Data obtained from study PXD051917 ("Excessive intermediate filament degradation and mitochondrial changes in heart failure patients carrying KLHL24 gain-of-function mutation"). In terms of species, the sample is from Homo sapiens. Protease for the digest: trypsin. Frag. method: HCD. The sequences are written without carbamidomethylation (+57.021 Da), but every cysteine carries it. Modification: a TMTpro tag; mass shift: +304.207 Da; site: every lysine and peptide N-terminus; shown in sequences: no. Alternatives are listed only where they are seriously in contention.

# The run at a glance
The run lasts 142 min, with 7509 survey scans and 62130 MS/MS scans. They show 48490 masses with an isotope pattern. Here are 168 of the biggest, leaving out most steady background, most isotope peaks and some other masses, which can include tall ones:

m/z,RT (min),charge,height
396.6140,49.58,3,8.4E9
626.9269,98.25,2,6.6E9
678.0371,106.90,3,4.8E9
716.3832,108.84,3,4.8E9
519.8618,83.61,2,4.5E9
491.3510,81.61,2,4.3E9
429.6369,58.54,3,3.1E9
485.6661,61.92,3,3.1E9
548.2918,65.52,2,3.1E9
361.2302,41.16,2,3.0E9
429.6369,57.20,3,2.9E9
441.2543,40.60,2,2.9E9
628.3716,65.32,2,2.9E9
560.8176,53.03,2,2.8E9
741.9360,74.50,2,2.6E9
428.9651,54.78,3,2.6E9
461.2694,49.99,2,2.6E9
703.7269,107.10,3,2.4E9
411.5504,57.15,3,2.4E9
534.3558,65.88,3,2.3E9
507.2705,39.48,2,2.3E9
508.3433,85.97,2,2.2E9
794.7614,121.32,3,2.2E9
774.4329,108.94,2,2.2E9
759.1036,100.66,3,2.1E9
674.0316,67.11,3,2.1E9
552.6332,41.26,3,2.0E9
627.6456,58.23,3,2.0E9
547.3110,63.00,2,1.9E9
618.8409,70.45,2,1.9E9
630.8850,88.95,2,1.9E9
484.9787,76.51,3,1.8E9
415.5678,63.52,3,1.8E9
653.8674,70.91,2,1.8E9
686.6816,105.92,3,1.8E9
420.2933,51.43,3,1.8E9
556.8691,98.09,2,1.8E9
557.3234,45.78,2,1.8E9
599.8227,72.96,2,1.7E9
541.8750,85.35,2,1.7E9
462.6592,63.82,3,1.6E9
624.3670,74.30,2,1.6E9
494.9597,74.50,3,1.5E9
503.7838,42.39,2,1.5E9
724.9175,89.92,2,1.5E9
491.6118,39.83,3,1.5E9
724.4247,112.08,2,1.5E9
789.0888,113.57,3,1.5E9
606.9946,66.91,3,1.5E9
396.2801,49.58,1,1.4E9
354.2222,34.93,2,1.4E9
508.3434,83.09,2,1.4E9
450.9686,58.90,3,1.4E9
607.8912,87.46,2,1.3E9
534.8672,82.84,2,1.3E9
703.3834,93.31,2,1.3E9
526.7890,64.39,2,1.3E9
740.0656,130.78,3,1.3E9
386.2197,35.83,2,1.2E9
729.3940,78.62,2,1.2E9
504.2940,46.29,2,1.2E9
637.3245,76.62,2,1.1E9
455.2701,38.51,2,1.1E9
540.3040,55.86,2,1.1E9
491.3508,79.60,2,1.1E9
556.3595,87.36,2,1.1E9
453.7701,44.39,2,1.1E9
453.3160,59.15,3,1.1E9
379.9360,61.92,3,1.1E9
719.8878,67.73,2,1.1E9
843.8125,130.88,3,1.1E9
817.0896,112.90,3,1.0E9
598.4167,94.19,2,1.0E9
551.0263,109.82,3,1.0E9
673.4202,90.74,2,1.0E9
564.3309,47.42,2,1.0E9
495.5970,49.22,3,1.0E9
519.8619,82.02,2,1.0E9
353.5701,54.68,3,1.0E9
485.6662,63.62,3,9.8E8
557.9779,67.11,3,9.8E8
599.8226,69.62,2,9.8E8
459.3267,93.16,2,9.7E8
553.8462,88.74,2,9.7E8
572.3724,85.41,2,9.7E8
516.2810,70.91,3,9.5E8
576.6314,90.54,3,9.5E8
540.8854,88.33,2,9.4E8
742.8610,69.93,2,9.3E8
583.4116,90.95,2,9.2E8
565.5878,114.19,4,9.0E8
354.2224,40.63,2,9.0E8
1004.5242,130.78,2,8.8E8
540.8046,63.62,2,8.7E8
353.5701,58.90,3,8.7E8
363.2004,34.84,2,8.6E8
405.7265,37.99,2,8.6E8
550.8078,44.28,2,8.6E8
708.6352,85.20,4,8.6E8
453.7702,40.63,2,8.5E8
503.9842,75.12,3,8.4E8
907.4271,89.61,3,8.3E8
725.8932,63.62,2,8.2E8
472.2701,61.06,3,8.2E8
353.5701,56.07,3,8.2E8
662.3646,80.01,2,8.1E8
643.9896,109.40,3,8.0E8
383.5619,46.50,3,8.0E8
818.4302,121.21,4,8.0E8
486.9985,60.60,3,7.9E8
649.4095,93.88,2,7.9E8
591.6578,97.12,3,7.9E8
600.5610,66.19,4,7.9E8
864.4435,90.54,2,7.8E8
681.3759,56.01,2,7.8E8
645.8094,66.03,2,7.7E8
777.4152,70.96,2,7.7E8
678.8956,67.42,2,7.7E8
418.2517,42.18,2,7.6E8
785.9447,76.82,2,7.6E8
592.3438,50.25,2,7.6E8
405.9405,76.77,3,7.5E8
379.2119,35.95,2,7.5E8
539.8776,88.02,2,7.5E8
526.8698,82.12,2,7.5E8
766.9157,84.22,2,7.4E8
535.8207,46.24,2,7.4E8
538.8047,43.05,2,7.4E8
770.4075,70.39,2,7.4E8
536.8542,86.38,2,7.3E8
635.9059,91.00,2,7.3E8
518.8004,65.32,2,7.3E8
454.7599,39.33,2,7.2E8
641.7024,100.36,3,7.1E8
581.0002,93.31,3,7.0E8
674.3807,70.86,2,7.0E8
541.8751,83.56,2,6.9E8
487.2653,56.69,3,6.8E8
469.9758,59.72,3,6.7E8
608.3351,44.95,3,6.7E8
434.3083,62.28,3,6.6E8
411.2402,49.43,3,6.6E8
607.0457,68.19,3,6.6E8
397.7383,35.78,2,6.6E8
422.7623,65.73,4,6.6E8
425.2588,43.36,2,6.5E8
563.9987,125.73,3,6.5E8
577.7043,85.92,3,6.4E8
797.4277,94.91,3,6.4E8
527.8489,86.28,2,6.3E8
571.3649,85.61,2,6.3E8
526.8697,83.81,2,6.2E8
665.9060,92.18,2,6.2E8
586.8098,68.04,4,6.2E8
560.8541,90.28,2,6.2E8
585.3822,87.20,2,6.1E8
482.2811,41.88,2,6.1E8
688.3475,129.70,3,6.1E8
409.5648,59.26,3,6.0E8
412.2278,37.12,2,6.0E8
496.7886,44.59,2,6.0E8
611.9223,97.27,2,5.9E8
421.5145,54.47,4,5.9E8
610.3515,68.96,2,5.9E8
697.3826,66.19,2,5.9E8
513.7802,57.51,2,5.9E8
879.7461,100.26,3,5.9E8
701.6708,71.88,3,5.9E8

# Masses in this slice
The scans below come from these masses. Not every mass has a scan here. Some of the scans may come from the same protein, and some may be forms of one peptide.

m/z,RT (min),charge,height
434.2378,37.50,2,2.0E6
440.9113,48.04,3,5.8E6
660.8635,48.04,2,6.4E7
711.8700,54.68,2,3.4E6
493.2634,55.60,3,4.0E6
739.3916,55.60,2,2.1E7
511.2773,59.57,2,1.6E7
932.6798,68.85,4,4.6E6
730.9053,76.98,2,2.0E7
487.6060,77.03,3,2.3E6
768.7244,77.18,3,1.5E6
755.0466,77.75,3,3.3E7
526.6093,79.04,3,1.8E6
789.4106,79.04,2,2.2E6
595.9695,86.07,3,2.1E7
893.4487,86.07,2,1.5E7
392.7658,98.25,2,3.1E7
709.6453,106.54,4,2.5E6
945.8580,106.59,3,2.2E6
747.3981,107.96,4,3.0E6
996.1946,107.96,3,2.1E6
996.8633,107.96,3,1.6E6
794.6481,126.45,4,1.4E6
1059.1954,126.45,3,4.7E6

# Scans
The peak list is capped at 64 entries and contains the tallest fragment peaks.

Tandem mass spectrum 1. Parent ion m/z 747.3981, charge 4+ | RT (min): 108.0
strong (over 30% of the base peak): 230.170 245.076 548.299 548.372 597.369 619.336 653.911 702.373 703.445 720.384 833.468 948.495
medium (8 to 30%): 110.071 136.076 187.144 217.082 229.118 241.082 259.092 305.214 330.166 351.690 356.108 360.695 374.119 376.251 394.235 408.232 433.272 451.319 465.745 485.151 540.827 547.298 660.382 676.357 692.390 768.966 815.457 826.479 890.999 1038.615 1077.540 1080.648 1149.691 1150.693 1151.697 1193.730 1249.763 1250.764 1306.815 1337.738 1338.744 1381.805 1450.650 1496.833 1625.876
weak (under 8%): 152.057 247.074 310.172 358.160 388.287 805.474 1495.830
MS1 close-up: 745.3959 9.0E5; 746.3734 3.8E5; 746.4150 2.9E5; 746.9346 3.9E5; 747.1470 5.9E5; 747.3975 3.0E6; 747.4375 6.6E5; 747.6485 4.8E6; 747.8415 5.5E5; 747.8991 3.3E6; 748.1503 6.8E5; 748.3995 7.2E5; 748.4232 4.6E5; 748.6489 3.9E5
Peptide candidates: {"QDATLDEEEDMVIIYNRVPK": "confident"}
Explained peaks: 136.076 = Y immonium; 217.082 = int(DE-CO); 229.118 = int(LD); 241.082 = int(EE-H2O); 245.076 = int(DE); 247.074 = int(DM); 259.092 = int(EE); 305.214 = intact tag; 330.166 = int(TLD); 356.108 = int(DEE-H2O); 358.160 = int(LDE); 374.119 = int(DEE); 433.272 = b1+; 451.319 = y1+; 540.827 = y6++; 547.298 = int(IYNR); 548.299 = b2+; 548.372 = y2+; 597.369 = y7++; 619.336 = b3+; 653.911 = y8++; 692.390 = a4+; 702.373 = b4-H2O+; 703.445 = y9++; 720.384 = b4+; 768.966 = y10++; 805.474 = a5+; 815.457 = b5-H2O+; 826.479 = y11++; 833.468 = b5+; 890.999 = y12++; 948.495 = b6+; 1077.540 = b7+; 1080.648 = y6+; 1193.730 = y7+; 1306.815 = y8+; 1450.650 = b10+

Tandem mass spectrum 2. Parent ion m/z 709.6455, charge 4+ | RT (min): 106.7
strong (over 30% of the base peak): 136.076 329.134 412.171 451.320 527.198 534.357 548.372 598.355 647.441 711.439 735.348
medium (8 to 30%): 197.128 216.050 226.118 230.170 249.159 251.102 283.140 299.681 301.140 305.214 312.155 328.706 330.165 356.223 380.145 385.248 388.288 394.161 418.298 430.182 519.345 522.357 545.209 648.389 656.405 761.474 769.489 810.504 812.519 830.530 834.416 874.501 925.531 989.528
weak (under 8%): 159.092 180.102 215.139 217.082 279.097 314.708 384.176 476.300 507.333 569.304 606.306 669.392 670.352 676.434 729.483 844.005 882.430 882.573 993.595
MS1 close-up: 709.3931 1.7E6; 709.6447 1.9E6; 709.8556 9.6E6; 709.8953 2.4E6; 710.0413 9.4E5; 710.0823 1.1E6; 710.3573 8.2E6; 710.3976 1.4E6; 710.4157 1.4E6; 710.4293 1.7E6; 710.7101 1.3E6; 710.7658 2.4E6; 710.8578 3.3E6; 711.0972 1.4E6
Peptide candidates: {"DGEEVVESPALLLQKEDTVR": "possible"}
Explained peaks: 305.214 = intact tag; 606.306 = b3+; 735.348 = b4+; 834.416 = b5+; 844.005 = y12++
Another precursor seems to contribute: HTIIISWGGVNVPK, 3+, precursor 710.43. Ions: 451.320 = y1+; 548.372 = y2+; 647.441 = y3+; 656.405 = b3+; 769.489 = b4+; 882.573 = b5+

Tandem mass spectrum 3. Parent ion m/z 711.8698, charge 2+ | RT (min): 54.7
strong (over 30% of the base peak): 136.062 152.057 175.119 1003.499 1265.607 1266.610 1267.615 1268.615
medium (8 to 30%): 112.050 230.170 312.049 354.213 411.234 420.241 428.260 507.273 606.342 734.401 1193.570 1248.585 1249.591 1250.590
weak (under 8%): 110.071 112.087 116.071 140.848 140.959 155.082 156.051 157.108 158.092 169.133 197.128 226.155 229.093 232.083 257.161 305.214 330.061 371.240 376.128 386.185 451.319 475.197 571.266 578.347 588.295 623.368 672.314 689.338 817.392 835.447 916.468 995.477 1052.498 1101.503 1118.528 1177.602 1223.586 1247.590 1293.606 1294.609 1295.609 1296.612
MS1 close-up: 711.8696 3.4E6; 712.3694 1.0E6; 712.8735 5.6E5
Peptide candidates: {"DSVQTCGPVR": "confident"}
Explained peaks: 112.087 = R-NH3 immonium; 157.108 = y1-H2O+; 158.092 = y1-NH3+; 175.119 = y1+; 257.161 = y2-NH3+; 305.214 = intact tag; 354.213 = y3-NH3+; 371.240 = y3+; 411.234 = y4-NH3+; 420.241 = b1+; 428.260 = y4+; 507.273 = b2+; 571.266 = y5-NH3+; 578.347 = a3+; 588.295 = y5+; 606.342 = b3+; 672.314 = y6-NH3+; 689.338 = y6+; 734.401 = b4+; 817.392 = y7+; 835.447 = b5+; 916.468 = y8+; 995.477 = b6+; 1003.499 = y9+; 1052.498 = b7+

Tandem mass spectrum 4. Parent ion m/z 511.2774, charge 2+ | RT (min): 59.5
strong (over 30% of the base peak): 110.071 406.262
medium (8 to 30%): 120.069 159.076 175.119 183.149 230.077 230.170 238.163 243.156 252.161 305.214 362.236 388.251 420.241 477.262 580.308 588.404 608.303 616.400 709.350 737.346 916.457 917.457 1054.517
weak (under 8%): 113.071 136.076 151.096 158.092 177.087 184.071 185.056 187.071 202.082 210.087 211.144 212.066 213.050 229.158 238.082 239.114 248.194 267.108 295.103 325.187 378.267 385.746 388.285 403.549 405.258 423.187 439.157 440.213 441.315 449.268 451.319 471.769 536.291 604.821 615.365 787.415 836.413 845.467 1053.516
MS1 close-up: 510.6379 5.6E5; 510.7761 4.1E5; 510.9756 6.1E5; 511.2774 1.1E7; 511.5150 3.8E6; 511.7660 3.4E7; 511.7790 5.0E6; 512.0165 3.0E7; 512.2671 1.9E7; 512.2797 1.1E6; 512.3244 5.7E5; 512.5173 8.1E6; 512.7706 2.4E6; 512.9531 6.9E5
Peptide candidates: {"TPINDAS": "likely"}
Explained peaks: 159.076 = y2-H2O+; 177.087 = y2+; 305.214 = intact tag; 325.187 = int(PIN); 378.267 = a1+; 406.262 = b1+; 440.213 = int(PIND); 588.404 = a3+; 616.400 = b3+; 845.467 = b5+

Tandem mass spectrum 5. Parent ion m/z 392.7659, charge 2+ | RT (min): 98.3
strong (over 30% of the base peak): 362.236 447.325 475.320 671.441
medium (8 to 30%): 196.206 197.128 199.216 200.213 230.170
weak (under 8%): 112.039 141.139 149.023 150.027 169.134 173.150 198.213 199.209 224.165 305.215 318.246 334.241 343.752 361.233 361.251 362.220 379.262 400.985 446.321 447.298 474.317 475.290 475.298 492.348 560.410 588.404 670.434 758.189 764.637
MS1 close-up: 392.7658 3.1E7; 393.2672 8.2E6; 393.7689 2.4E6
Peptide candidates: no confident match

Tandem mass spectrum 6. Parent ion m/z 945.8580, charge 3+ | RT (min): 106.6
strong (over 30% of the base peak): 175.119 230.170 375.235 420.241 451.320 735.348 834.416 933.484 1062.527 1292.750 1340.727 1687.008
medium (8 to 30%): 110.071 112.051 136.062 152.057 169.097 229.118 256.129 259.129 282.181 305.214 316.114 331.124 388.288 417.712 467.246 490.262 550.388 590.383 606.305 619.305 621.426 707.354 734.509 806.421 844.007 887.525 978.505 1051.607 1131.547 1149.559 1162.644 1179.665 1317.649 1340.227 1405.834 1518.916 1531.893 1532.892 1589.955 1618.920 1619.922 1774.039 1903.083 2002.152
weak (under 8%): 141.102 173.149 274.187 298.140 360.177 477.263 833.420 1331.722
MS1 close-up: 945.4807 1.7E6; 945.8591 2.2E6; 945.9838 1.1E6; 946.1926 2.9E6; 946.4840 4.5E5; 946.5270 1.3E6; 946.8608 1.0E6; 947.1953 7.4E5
Peptide candidates: {"DGEEVVESPALLLQKEDTVR": "confident"}
Explained peaks: 141.102 = int(PA-CO); 169.097 = int(PA); 175.119 = y1+; 229.118 = int(EV); 256.129 = int(SPA); 274.187 = y2+; 282.181 = int(PAL); 305.214 = intact tag; 316.114 = int(GEE); 375.235 = y3+; 420.241 = b1+; 477.263 = b2+; 490.262 = y4+; 606.305 = b3+; 619.305 = y5+; 707.354 = a4+; 735.348 = b4+; 806.421 = a5+; 834.416 = b5+; 844.007 = y12++; 887.525 = y13++; 933.484 = b6+; 1051.607 = y6+; 1062.527 = b7+; 1131.547 = b8-H2O+; 1149.559 = b8+; 1162.644 = y7-NH3+; 1179.665 = y7+; 1292.750 = y8+; 1317.649 = b10+; 1405.834 = y9+; 1518.916 = y10+; 1589.955 = y11+; 1687.008 = y12+; 1774.039 = y13+; 1903.083 = y14+; 2002.152 = y15+

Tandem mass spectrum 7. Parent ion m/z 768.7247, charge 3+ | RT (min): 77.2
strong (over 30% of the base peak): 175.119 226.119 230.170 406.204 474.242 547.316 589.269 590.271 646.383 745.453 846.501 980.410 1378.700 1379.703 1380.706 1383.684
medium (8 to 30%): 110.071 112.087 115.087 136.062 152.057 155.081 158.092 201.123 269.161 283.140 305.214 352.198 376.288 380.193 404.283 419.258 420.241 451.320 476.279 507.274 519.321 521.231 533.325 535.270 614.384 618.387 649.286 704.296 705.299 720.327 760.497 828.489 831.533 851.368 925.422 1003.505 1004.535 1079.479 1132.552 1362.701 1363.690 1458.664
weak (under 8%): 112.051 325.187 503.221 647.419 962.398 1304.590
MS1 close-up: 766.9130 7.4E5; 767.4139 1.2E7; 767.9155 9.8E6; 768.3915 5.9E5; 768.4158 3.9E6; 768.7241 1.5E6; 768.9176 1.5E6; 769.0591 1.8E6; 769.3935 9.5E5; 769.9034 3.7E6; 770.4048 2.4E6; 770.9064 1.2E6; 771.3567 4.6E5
Peptide candidates: {"NGAVVTPGPQVEMAQN[Deamidated]GSSR": "confident"}
Explained peaks: 112.087 = R-NH3 immonium; 155.081 = int(PG); 158.092 = y1-NH3+; 175.119 = y1+; 201.123 = int(VT); 226.119 = int(PQ); 283.140 = int(GPQ); 305.214 = intact tag; 325.187 = int(PQV); 380.193 = int(PGPQ); 406.204 = y4+; 419.258 = b1+; 476.279 = b2+; 503.221 = y5-H2O+; 519.321 = a3+; 521.231 = y5+; 547.316 = b3+; 618.387 = a4+; 646.383 = b4+; 649.286 = y6+; 720.327 = y7+; 745.453 = b5+; 828.489 = b6-H2O+; 846.501 = b6+; 851.368 = y8+; 962.398 = y9-H2O+; 980.410 = y9+; 1079.479 = y10+; 1304.590 = y12+; 1458.664 = y14+

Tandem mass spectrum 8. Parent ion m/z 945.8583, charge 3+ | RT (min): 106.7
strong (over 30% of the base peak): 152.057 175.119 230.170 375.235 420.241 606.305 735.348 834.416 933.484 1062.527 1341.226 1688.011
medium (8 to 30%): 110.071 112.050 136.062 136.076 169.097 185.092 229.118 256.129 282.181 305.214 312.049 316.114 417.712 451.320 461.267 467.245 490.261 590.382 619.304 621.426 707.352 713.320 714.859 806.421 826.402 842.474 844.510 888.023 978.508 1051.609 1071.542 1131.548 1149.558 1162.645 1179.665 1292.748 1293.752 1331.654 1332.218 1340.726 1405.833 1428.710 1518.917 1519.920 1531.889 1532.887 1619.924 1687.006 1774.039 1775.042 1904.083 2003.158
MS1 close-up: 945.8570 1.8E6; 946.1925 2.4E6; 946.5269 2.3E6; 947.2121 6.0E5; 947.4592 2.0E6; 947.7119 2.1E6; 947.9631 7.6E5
The same precursor as scan 6 and at about the same time. Shared peaks include scan 6's y5+, y6+, y7+, y8+, y9+, y10+, y12+ and y13+.
Peptide candidates: {"DGEEVVESPALLLQKEDTVR": "confident"}
Explained peaks: 169.097 = int(PA); 175.119 = y1+; 185.092 = int(SP); 229.118 = int(EV); 256.129 = int(SPA); 282.181 = int(PAL); 305.214 = intact tag; 316.114 = int(GEE); 375.235 = y3+; 420.241 = b1+; 490.261 = y4+; 606.305 = b3+; 619.304 = y5+; 707.352 = a4+; 735.348 = b4+; 806.421 = a5+; 834.416 = b5+; 933.484 = b6+; 1051.609 = y6+; 1062.527 = b7+; 1131.548 = b8-H2O+; 1149.558 = b8+; 1162.645 = y7-NH3+; 1179.665 = y7+; 1292.748 = y8+; 1293.752 = y8+ iso1; 1405.833 = y9+; 1518.917 = y10+; 1519.920 = y10+ iso1; 1687.006 = y12+; 1688.011 = y12+ iso1; 1774.039 = y13+; 1775.042 = y13+ iso1

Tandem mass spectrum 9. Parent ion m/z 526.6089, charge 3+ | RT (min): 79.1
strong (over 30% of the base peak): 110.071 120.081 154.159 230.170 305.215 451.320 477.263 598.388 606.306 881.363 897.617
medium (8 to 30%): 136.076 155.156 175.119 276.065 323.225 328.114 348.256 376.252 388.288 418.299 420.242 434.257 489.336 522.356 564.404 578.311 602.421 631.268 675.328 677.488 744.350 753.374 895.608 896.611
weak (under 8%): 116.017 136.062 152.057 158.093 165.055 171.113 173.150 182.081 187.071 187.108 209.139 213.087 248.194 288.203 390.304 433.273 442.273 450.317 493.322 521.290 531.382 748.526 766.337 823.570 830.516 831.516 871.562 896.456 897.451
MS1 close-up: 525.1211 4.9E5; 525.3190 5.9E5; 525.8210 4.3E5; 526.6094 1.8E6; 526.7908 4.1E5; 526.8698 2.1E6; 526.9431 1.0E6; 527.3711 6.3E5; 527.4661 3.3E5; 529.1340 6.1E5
Peptide candidates: {"DGECDVFK": "confident"}
Explained peaks: 120.081 = F immonium; 305.215 = intact tag; 420.242 = b1+; 451.320 = y1+; 477.263 = b2+; 578.311 = a3+; 598.388 = y2+; 606.306 = b3+; 766.337 = b4+; 881.363 = b5+

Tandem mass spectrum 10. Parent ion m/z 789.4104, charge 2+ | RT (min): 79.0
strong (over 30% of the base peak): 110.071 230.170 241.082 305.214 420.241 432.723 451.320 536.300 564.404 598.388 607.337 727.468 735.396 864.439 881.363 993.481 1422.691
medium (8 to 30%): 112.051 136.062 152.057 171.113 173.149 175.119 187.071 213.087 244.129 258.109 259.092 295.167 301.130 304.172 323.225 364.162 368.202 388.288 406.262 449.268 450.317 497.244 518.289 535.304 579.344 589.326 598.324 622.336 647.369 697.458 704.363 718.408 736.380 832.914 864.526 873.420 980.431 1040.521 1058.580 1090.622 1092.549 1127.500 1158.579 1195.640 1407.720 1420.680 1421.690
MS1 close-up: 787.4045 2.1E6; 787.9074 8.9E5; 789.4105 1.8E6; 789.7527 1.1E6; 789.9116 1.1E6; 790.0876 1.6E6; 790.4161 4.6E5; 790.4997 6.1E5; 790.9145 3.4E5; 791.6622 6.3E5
The same neutral mass as scan 9, at another charge and at about the same time. Shared peaks include that scan's b1+, b5+, y1+ and y2+.
Peptide candidates: {"DGECDVFK": "confident"}
Explained peaks: 305.214 = intact tag; 420.241 = b1+; 449.268 = a2+; 451.320 = y1+; 598.388 = y2+; 697.458 = y3+; 881.363 = b5+; 980.431 = b6+; 1127.500 = b7+; 1158.579 = y7+

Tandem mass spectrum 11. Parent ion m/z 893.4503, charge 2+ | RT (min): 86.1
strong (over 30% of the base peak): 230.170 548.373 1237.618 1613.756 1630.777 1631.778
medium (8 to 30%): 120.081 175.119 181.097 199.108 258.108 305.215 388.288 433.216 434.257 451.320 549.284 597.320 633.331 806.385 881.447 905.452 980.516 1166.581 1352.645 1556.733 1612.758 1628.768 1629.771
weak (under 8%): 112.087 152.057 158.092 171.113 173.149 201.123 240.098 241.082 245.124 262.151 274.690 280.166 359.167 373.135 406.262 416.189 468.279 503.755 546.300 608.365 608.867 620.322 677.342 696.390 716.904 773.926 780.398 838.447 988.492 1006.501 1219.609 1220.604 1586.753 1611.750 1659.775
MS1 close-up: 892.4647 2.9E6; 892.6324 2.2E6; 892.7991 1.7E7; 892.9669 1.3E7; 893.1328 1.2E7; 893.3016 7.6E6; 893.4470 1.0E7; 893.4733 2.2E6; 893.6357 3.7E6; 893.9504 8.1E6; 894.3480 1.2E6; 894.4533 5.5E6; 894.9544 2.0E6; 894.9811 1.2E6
Peptide candidates: {"EDAGEVTFSLGNSR": "confident"}
Explained peaks: 112.087 = R-NH3 immonium; 120.081 = F immonium; 158.092 = y1-NH3+; 175.119 = y1+; 240.098 = int(AGE-H2O); 245.124 = y2-NH3+; 258.108 = int(AGE); 262.151 = y2+; 305.215 = intact tag; 359.167 = y3-NH3+; 373.135 = int(DAGE); 406.262 = a1+; 416.189 = y4-NH3+; 433.216 = y4+; 434.257 = b1+; 546.300 = y5+; 549.284 = b2+; 620.322 = b3+; 633.331 = y6+; 677.342 = b4+; 780.398 = y7+; 806.385 = b5+; 881.447 = y8+; 905.452 = b6+; 980.516 = y9+; 988.492 = b7-H2O+; 1006.501 = b7+; 1166.581 = y11+; 1219.609 = y12-H2O+; 1220.604 = y12-H2O+ iso1; 1237.618 = y12+; 1352.645 = y13+

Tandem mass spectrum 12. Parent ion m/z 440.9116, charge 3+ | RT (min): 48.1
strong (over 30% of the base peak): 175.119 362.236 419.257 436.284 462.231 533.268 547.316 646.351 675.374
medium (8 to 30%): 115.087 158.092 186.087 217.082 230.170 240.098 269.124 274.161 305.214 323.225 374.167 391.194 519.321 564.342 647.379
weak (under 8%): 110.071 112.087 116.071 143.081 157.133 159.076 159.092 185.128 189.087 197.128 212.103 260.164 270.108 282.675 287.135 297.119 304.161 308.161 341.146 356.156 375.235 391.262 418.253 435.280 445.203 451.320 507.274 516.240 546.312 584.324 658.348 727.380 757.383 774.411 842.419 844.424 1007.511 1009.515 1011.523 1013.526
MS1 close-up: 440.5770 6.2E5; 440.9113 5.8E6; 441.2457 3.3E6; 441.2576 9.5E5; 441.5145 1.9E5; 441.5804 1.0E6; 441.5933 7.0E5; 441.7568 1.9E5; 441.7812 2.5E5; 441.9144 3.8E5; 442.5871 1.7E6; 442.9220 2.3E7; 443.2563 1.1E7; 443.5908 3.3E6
Peptide candidates: {"GGQQLAASER": "confident"}
Explained peaks: 112.087 = R-NH3 immonium; 115.087 = int(AA-CO); 143.081 = int(AA); 157.133 = int(LA-CO); 158.092 = y1-NH3+; 159.076 = int(AS); 175.119 = y1+; 185.128 = int(LA); 186.087 = int(GQ); 189.087 = int(SE-CO); 217.082 = int(SE); 287.135 = y2-NH3+; 304.161 = y2+; 305.214 = intact tag; 362.236 = b1+; 374.167 = y3-NH3+; 391.194 = y3+; 391.262 = a2+; 419.257 = b2+; 445.203 = y4-NH3+; 462.231 = y4+; 516.240 = y5-NH3+; 519.321 = a3+; 533.268 = y5+; 547.316 = b3+; 646.351 = y6+; 647.379 = a4+; 658.348 = b4-NH3+; 675.374 = b4+; 757.383 = y7-NH3+; 774.411 = y7+

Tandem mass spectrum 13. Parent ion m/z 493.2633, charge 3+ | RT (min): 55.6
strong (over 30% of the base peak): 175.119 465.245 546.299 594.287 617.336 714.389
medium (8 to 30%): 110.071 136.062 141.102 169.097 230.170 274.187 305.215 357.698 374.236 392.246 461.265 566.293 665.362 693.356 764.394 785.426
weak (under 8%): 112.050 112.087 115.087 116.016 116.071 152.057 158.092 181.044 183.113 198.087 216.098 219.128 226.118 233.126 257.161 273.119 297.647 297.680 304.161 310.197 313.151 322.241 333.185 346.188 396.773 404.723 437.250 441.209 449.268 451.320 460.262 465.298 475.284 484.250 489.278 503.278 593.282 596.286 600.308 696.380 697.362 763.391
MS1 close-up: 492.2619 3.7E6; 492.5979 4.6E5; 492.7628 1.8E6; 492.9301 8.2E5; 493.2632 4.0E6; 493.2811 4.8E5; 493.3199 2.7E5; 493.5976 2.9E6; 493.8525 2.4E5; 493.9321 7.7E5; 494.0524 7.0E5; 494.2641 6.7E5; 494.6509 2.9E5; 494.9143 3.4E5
Peptide candidates: {"CEVAPAGSQVR": "confident"}
Explained peaks: 112.087 = R-NH3 immonium; 141.102 = int(AP-CO); 158.092 = y1-NH3+; 169.097 = int(AP); 175.119 = y1+; 198.087 = int(SQ-H2O); 216.098 = int(SQ); 226.118 = int(PAG); 257.161 = y2-NH3+; 273.119 = int(GSQ); 274.187 = y2+; 305.215 = intact tag; 313.151 = int(PAGS); 357.698 = y7++; 437.250 = a1+; 441.209 = int(PAGSQ); 465.245 = b1+; 489.278 = y4+; 546.299 = y5+; 566.293 = a2+; 594.287 = b2+; 600.308 = y6-NH3+; 617.336 = y6+; 665.362 = a3+; 693.356 = b3+; 696.380 = y7-H2O+; 697.362 = y7-NH3+; 714.389 = y7+; 764.394 = b4+; 785.426 = y8+

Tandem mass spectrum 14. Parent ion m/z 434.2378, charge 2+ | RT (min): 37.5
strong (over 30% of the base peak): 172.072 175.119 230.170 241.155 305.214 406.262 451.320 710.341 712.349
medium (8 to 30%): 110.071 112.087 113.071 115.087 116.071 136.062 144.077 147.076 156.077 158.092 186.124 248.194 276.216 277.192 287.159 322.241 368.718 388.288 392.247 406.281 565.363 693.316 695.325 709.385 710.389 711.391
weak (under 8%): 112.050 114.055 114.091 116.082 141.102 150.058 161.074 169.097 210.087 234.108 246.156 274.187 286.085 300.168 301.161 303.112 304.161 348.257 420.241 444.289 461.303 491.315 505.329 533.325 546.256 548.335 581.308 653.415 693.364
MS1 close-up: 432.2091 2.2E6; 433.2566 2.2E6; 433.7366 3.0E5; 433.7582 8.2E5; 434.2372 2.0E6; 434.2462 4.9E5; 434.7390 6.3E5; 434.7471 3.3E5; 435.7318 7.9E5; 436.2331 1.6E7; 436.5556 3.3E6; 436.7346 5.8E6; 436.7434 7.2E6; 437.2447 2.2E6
Peptide candidates: no reliable match

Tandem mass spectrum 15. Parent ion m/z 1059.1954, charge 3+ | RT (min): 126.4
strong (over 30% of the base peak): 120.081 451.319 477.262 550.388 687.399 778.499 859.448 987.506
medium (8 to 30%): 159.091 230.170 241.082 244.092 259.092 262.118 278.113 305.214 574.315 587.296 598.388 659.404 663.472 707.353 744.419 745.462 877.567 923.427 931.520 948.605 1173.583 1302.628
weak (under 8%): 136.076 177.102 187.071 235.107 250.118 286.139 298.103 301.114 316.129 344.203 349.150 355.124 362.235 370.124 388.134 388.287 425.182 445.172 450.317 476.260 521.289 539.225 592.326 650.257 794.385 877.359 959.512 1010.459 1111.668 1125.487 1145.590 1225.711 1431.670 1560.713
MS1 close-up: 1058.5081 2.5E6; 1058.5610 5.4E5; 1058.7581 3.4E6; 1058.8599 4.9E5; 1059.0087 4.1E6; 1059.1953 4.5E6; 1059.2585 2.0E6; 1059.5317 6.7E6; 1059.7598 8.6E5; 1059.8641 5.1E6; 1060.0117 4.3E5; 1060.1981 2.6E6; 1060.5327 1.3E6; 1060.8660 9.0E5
Peptide candidates: {"GDPIGDQWEEEEGGFNYAVDLVK": "confident"}
Explained peaks: 120.081 = F immonium; 136.076 = Y immonium; 159.091 = W immonium; 187.071 = int(EG); 235.107 = int(YA); 241.082 = int(EE-H2O); 244.092 = int(DQ); 250.118 = int(NY-CO); 259.092 = int(EE); 262.118 = int(FN); 278.113 = int(NY); 286.139 = int(IGD); 301.114 = int(GDQ); 305.214 = intact tag; 316.129 = int(WE); 349.150 = int(NYA); 362.235 = b1+; 370.124 = int(EEE-H2O); 388.134 = int(EEE); 425.182 = int(FNY); 445.172 = int(WEE); 451.319 = y1+; 477.262 = b2+; 550.388 = y2+; 574.315 = b3+; 659.404 = a4+; 663.472 = y3+; 687.399 = b4+; 744.419 = b5+; 778.499 = y4+; 859.448 = b6+; 877.567 = y5+; 948.605 = y6+; 959.512 = a7+; 987.506 = b7+; 1111.668 = y7+; 1145.590 = a8+; 1173.583 = b8+; 1225.711 = y8+; 1302.628 = b9+; 1431.670 = b10+; 1560.713 = b11+
Another precursor seems to contribute: TDADSESDNSDNNTIFVQGLGEGVSTDQVGEFFK, 4+, precursor 1058.51. Ions: 521.289 = b2+; 592.326 = b3+; 598.388 = y2+; 707.353 = b4+; 794.385 = b5+; 923.427 = b6+; 931.520 = y5+; 1010.459 = b7+; 1125.487 = b8+

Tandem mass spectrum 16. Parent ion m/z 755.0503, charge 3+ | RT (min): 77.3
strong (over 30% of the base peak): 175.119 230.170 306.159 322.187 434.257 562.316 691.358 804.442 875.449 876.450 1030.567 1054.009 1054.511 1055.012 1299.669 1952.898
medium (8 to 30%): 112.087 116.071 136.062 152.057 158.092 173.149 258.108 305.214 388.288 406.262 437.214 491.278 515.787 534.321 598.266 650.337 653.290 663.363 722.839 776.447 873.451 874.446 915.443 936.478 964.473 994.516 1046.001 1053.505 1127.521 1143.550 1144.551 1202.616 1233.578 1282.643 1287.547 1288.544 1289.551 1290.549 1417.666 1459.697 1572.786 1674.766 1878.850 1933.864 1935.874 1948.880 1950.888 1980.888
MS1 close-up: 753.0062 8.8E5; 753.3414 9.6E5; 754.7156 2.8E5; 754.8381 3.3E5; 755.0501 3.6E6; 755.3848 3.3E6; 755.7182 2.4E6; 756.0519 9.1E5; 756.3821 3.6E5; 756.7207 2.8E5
Peptide candidates: {"EGAELCPGDKYEMR": "confident"}
Explained peaks: 112.087 = R-NH3 immonium; 158.092 = y1-NH3+; 175.119 = y1+; 258.108 = int(GAE); 305.214 = intact tag; 306.159 = y2+; 406.262 = a1+; 434.257 = b1+; 491.278 = b2+; 515.787 = y5++; 534.321 = a3+; 562.316 = b3+; 598.266 = y4+; 650.337 = y8++; 663.363 = a4+; 691.358 = b4+; 776.447 = a5+; 804.442 = b5+; 915.443 = y13++; 936.478 = a6+; 964.473 = b6+; 994.516 = int(PGDKYE); 1030.567 = y5+; 1202.616 = y7+; 1233.578 = b9+; 1282.643 = y8-NH3+; 1299.669 = y8+; 1459.697 = y9+; 1572.786 = y10+

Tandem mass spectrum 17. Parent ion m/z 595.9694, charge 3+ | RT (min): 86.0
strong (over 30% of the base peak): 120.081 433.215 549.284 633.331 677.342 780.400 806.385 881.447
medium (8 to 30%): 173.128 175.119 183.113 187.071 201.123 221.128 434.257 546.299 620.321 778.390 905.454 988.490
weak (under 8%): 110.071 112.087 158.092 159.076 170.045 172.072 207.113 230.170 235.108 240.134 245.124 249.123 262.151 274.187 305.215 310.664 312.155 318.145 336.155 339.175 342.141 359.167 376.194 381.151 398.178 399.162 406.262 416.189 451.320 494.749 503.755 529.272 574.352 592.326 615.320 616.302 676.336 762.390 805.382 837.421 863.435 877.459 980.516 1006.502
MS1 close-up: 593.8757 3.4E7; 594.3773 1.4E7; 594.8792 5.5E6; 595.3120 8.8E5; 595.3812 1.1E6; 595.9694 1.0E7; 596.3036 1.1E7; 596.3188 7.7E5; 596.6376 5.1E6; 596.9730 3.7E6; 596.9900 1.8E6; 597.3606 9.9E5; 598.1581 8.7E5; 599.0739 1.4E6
Same neutral mass as scan 11, in a different charge state and at about the same time. The peaks in common include scan 11's y1+, y2+, y4+, y5+, y6+, y7+, y8+ and y9+.
Peptide candidates: {"EDAGEVTFSLGNSR": "confident"}
Explained peaks: 112.087 = R-NH3 immonium; 120.081 = F immonium; 158.092 = y1-NH3+; 159.076 = int(DA-CO); 172.072 = int(GN); 173.128 = int(VT-CO); 175.119 = y1+; 183.113 = int(VT-H2O); 187.071 = int(DA); 201.123 = int(VT); 207.113 = int(FS-CO); 221.128 = int(TF-CO); 235.108 = int(FS); 245.124 = y2-NH3+; 249.123 = int(TF); 262.151 = y2+; 305.215 = intact tag; 318.145 = int(TFS-H2O); 336.155 = int(TFS); 359.167 = y3-NH3+; 376.194 = y3+; 406.262 = a1+; 416.189 = y4-NH3+; 433.215 = y4+; 434.257 = b1+; 529.272 = y5-NH3+; 546.299 = y5+; 549.284 = b2+; 592.326 = a3+; 615.320 = y6-H2O+; 616.302 = y6-NH3+; 620.321 = b3+; 633.331 = y6+; 677.342 = b4+; 762.390 = y7-H2O+; 778.390 = a5+; 780.400 = y7+; 806.385 = b5+; 863.435 = y8-H2O+; 877.459 = a6+; 881.447 = y8+; 905.454 = b6+; 980.516 = y9+; 988.490 = b7-H2O+; 1006.502 = b7+

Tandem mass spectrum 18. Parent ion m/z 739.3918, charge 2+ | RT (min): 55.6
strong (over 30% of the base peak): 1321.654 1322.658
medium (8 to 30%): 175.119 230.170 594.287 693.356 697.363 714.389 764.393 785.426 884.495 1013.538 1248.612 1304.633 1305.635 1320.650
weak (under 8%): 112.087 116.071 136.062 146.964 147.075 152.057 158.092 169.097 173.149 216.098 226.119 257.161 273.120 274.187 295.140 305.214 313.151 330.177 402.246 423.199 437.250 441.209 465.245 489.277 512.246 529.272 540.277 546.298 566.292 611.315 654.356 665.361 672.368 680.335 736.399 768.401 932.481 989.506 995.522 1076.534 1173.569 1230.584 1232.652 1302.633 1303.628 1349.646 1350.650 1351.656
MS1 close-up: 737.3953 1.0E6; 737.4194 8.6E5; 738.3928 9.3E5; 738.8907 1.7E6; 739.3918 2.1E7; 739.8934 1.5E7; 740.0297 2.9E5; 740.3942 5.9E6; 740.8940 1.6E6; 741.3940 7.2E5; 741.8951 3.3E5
Same neutral mass as scan 13, in a different charge state and at about the same time. The peaks in common include scan 13's b3+, b4+, y1+, y2+, y4+, y5+, y7+ and y8+.
Peptide candidates: {"CEVAPAGSQVR": "confident"}
Explained peaks: 112.087 = R-NH3 immonium; 158.092 = y1-NH3+; 175.119 = y1+; 216.098 = int(AGS); 226.119 = int(PAG); 257.161 = y2-NH3+; 273.120 = int(GSQ); 274.187 = y2+; 305.214 = intact tag; 313.151 = int(PAGS); 402.246 = y3+; 437.250 = a1+; 441.209 = int(PAGSQ); 465.245 = b1+; 489.277 = y4+; 529.272 = y5-NH3+; 540.277 = int(PAGSQV); 546.298 = y5+; 566.292 = a2+; 594.287 = b2+; 665.361 = a3+; 693.356 = b3+; 697.363 = y7-NH3+; 714.389 = y7+; 736.399 = a4+; 764.393 = b4+; 768.401 = y8-NH3+; 785.426 = y8+; 884.495 = y9+; 932.481 = b6+; 989.506 = b7+; 995.522 = y10-H2O+; 1013.538 = y10+; 1076.534 = b8+

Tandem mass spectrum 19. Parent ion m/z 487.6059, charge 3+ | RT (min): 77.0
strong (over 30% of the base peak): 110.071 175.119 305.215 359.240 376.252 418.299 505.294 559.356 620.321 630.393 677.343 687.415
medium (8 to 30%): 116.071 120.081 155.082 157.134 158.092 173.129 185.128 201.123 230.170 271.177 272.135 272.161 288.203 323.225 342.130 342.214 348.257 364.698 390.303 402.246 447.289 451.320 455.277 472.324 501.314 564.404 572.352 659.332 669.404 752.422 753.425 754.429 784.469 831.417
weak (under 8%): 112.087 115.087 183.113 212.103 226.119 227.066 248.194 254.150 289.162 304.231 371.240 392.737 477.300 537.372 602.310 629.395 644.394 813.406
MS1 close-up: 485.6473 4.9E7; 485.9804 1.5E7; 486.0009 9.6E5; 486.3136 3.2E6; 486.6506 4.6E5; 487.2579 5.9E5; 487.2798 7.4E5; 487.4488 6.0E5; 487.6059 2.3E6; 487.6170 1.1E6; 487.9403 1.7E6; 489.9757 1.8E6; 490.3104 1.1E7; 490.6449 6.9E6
Peptide candidates: {"AEDGPGASLALR": "confident"}
Explained peaks: 112.087 = R-NH3 immonium; 155.082 = int(GP); 157.134 = int(LA-CO); 158.092 = y1-NH3+; 173.129 = int(SL-CO); 175.119 = y1+; 183.113 = int(SL-H2O); 185.128 = int(LA); 201.123 = int(SL); 212.103 = int(GPG); 226.119 = int(PGA); 254.150 = int(ASL-H2O); 271.177 = y2-NH3+; 272.161 = int(ASL); 288.203 = y2+; 305.215 = intact tag; 342.214 = y3-NH3+; 348.257 = a1+; 359.240 = y3+; 376.252 = b1+; 392.737 = y8++; 472.324 = y4+; 477.300 = a2+; 505.294 = b2+; 559.356 = y5+; 602.310 = b3-H2O+; 620.321 = b3+; 630.393 = y6+; 659.332 = b4-H2O+; 669.404 = y7-H2O+; 677.343 = b4+; 687.415 = y7+; 784.469 = y8+; 813.406 = b6-H2O+; 831.417 = b6+

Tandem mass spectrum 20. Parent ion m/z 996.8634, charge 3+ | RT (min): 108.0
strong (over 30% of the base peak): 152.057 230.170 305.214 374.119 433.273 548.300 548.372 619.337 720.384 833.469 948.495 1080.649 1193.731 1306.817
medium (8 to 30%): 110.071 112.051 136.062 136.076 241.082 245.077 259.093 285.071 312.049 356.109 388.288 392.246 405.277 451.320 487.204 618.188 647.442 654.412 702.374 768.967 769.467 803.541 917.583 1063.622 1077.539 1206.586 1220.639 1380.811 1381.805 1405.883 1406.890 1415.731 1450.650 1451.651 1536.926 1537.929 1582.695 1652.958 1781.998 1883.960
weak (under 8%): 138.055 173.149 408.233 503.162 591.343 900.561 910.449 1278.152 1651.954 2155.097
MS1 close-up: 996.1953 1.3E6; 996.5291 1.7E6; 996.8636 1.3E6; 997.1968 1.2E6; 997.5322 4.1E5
Peptide candidates: {"QDATLDEEEDMVIIYNRVPK with an M+2 precursor": "confident"}
Explained peaks: 136.076 = Y immonium; 241.082 = int(EE-H2O); 245.077 = int(DE); 259.093 = int(EE); 305.214 = intact tag; 356.109 = int(DEE-H2O); 374.119 = int(DEE); 405.277 = a1+; 433.273 = b1+; 451.320 = y1+; 487.204 = int(LDEE); 503.162 = int(DEEE); 548.300 = b2+; 548.372 = y2+; 591.343 = a3+; 619.337 = b3+; 647.442 = y3+; 702.374 = b4-H2O+; 720.384 = b4+; 768.967 = y10++; 769.467 = y10++ iso1; 803.541 = y4+; 833.469 = b5+; 900.561 = y5-NH3+; 917.583 = y5+; 948.495 = b6+; 1063.622 = y6-NH3+; 1077.539 = b7+; 1080.649 = y6+; 1193.731 = y7+; 1206.586 = b8+; 1306.817 = y8+; 1405.883 = y9+; 1406.890 = y9+ iso1; 1450.650 = b10+; 1451.651 = b10+ iso1; 1536.926 = y10+; 1537.929 = y10+ iso1; 1651.954 = y11+; 1652.958 = y11+ iso1

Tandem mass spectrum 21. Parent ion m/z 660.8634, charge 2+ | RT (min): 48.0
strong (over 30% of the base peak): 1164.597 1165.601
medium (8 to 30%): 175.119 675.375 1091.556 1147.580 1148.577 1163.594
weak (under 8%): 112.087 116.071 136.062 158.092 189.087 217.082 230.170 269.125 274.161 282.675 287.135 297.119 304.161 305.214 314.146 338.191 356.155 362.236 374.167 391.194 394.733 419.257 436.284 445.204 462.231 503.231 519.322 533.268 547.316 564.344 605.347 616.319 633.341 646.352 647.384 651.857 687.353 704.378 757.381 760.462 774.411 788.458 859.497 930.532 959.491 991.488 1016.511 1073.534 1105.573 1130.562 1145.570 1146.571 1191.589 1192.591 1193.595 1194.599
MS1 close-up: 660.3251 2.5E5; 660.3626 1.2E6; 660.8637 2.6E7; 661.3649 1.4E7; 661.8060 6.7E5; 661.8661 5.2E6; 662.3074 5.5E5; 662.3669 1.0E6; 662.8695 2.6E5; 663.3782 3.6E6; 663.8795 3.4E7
The same neutral mass as scan 12, in a different charge state and at about the same time. Shared peaks include scan 12's b4+, y1+, y2+, y3+, y4+, y5+, y6+ and y7+.
Peptide candidates: {"GGQQLAASER": "confident"}
Explained peaks: 112.087 = R-NH3 immonium; 158.092 = y1-NH3+; 175.119 = y1+; 287.135 = y2-NH3+; 304.161 = y2+; 305.214 = intact tag; 314.146 = int(GQQ); 362.236 = b1+; 374.167 = y3-NH3+; 391.194 = y3+; 419.257 = b2+; 445.204 = y4-NH3+; 462.231 = y4+; 519.322 = a3+; 533.268 = y5+; 547.316 = b3+; 646.352 = y6+; 647.384 = a4+; 651.857 = precursor-H2O++; 675.375 = b4+; 757.381 = y7-NH3+; 760.462 = a5+; 774.411 = y7+; 788.458 = b5+; 859.497 = b6+; 930.532 = b7+; 959.491 = y9+

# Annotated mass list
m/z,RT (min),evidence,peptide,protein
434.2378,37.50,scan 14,unknown,-
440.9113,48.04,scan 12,GGQQLAASER,OBSL1
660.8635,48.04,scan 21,GGQQLAASER,OBSL1
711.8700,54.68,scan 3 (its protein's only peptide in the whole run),DSVQTCGPVR,TNFRSF19 (rests on one peptide)
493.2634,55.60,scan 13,CEVAPAGSQVR,OBSL1
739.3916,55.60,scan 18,CEVAPAGSQVR,OBSL1
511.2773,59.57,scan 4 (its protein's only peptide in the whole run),TPINDAS (uncertain),"SLC35F6, if the peptide is right (rests on one peptide)"
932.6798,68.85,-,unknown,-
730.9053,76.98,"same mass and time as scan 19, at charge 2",AEDGPGASLALR,OBSL1
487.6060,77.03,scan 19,AEDGPGASLALR,OBSL1
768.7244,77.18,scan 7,NGAVVTPGPQVEMAQN[Deamidated]GSSR,OBSL1
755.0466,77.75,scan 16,EGAELCPGDKYEMR,OBSL1
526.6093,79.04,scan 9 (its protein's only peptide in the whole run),DGECDVFK,DCBLD2 (rests on one peptide)
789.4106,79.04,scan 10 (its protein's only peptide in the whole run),DGECDVFK,DCBLD2 (rests on one peptide)
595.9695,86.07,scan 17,EDAGEVTFSLGNSR,OBSL1
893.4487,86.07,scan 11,EDAGEVTFSLGNSR,OBSL1
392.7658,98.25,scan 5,unknown,-
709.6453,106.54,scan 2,DGEEVVESPALLLQKEDTVR (uncertain),"OBSL1, if the peptide is right"
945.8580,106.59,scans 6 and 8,DGEEVVESPALLLQKEDTVR,OBSL1
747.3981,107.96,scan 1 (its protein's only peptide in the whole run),QDATLDEEEDMVIIYNRVPK,HS2ST1 (rests on one peptide)
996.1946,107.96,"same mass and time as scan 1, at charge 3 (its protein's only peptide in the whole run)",QDATLDEEEDMVIIYNRVPK,HS2ST1 (rests on one peptide)
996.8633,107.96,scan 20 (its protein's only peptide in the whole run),QDATLDEEEDMVIIYNRVPK with an M+2 precursor,HS2ST1 (rests on one peptide)
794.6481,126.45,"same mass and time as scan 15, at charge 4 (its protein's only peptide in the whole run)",GDPIGDQWEEEEGGFNYAVDLVK,MTHFR (rests on one peptide)
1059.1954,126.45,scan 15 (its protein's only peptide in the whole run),GDPIGDQWEEEEGGFNYAVDLVK,MTHFR (rests on one peptide)

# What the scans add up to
- Scans 6, 7, 8, 11, 12, 13, 16, 17, 18, 19 and 21: 7 peptides of Obscurin-like protein 1 (OBSL1, O75147). These scans cover residues 48-57, 184-195, 490-503, 934-953, 1103-1113, 1395-1414 and 1844-1857 of its 1896 residues. Scan 2 may belong here too.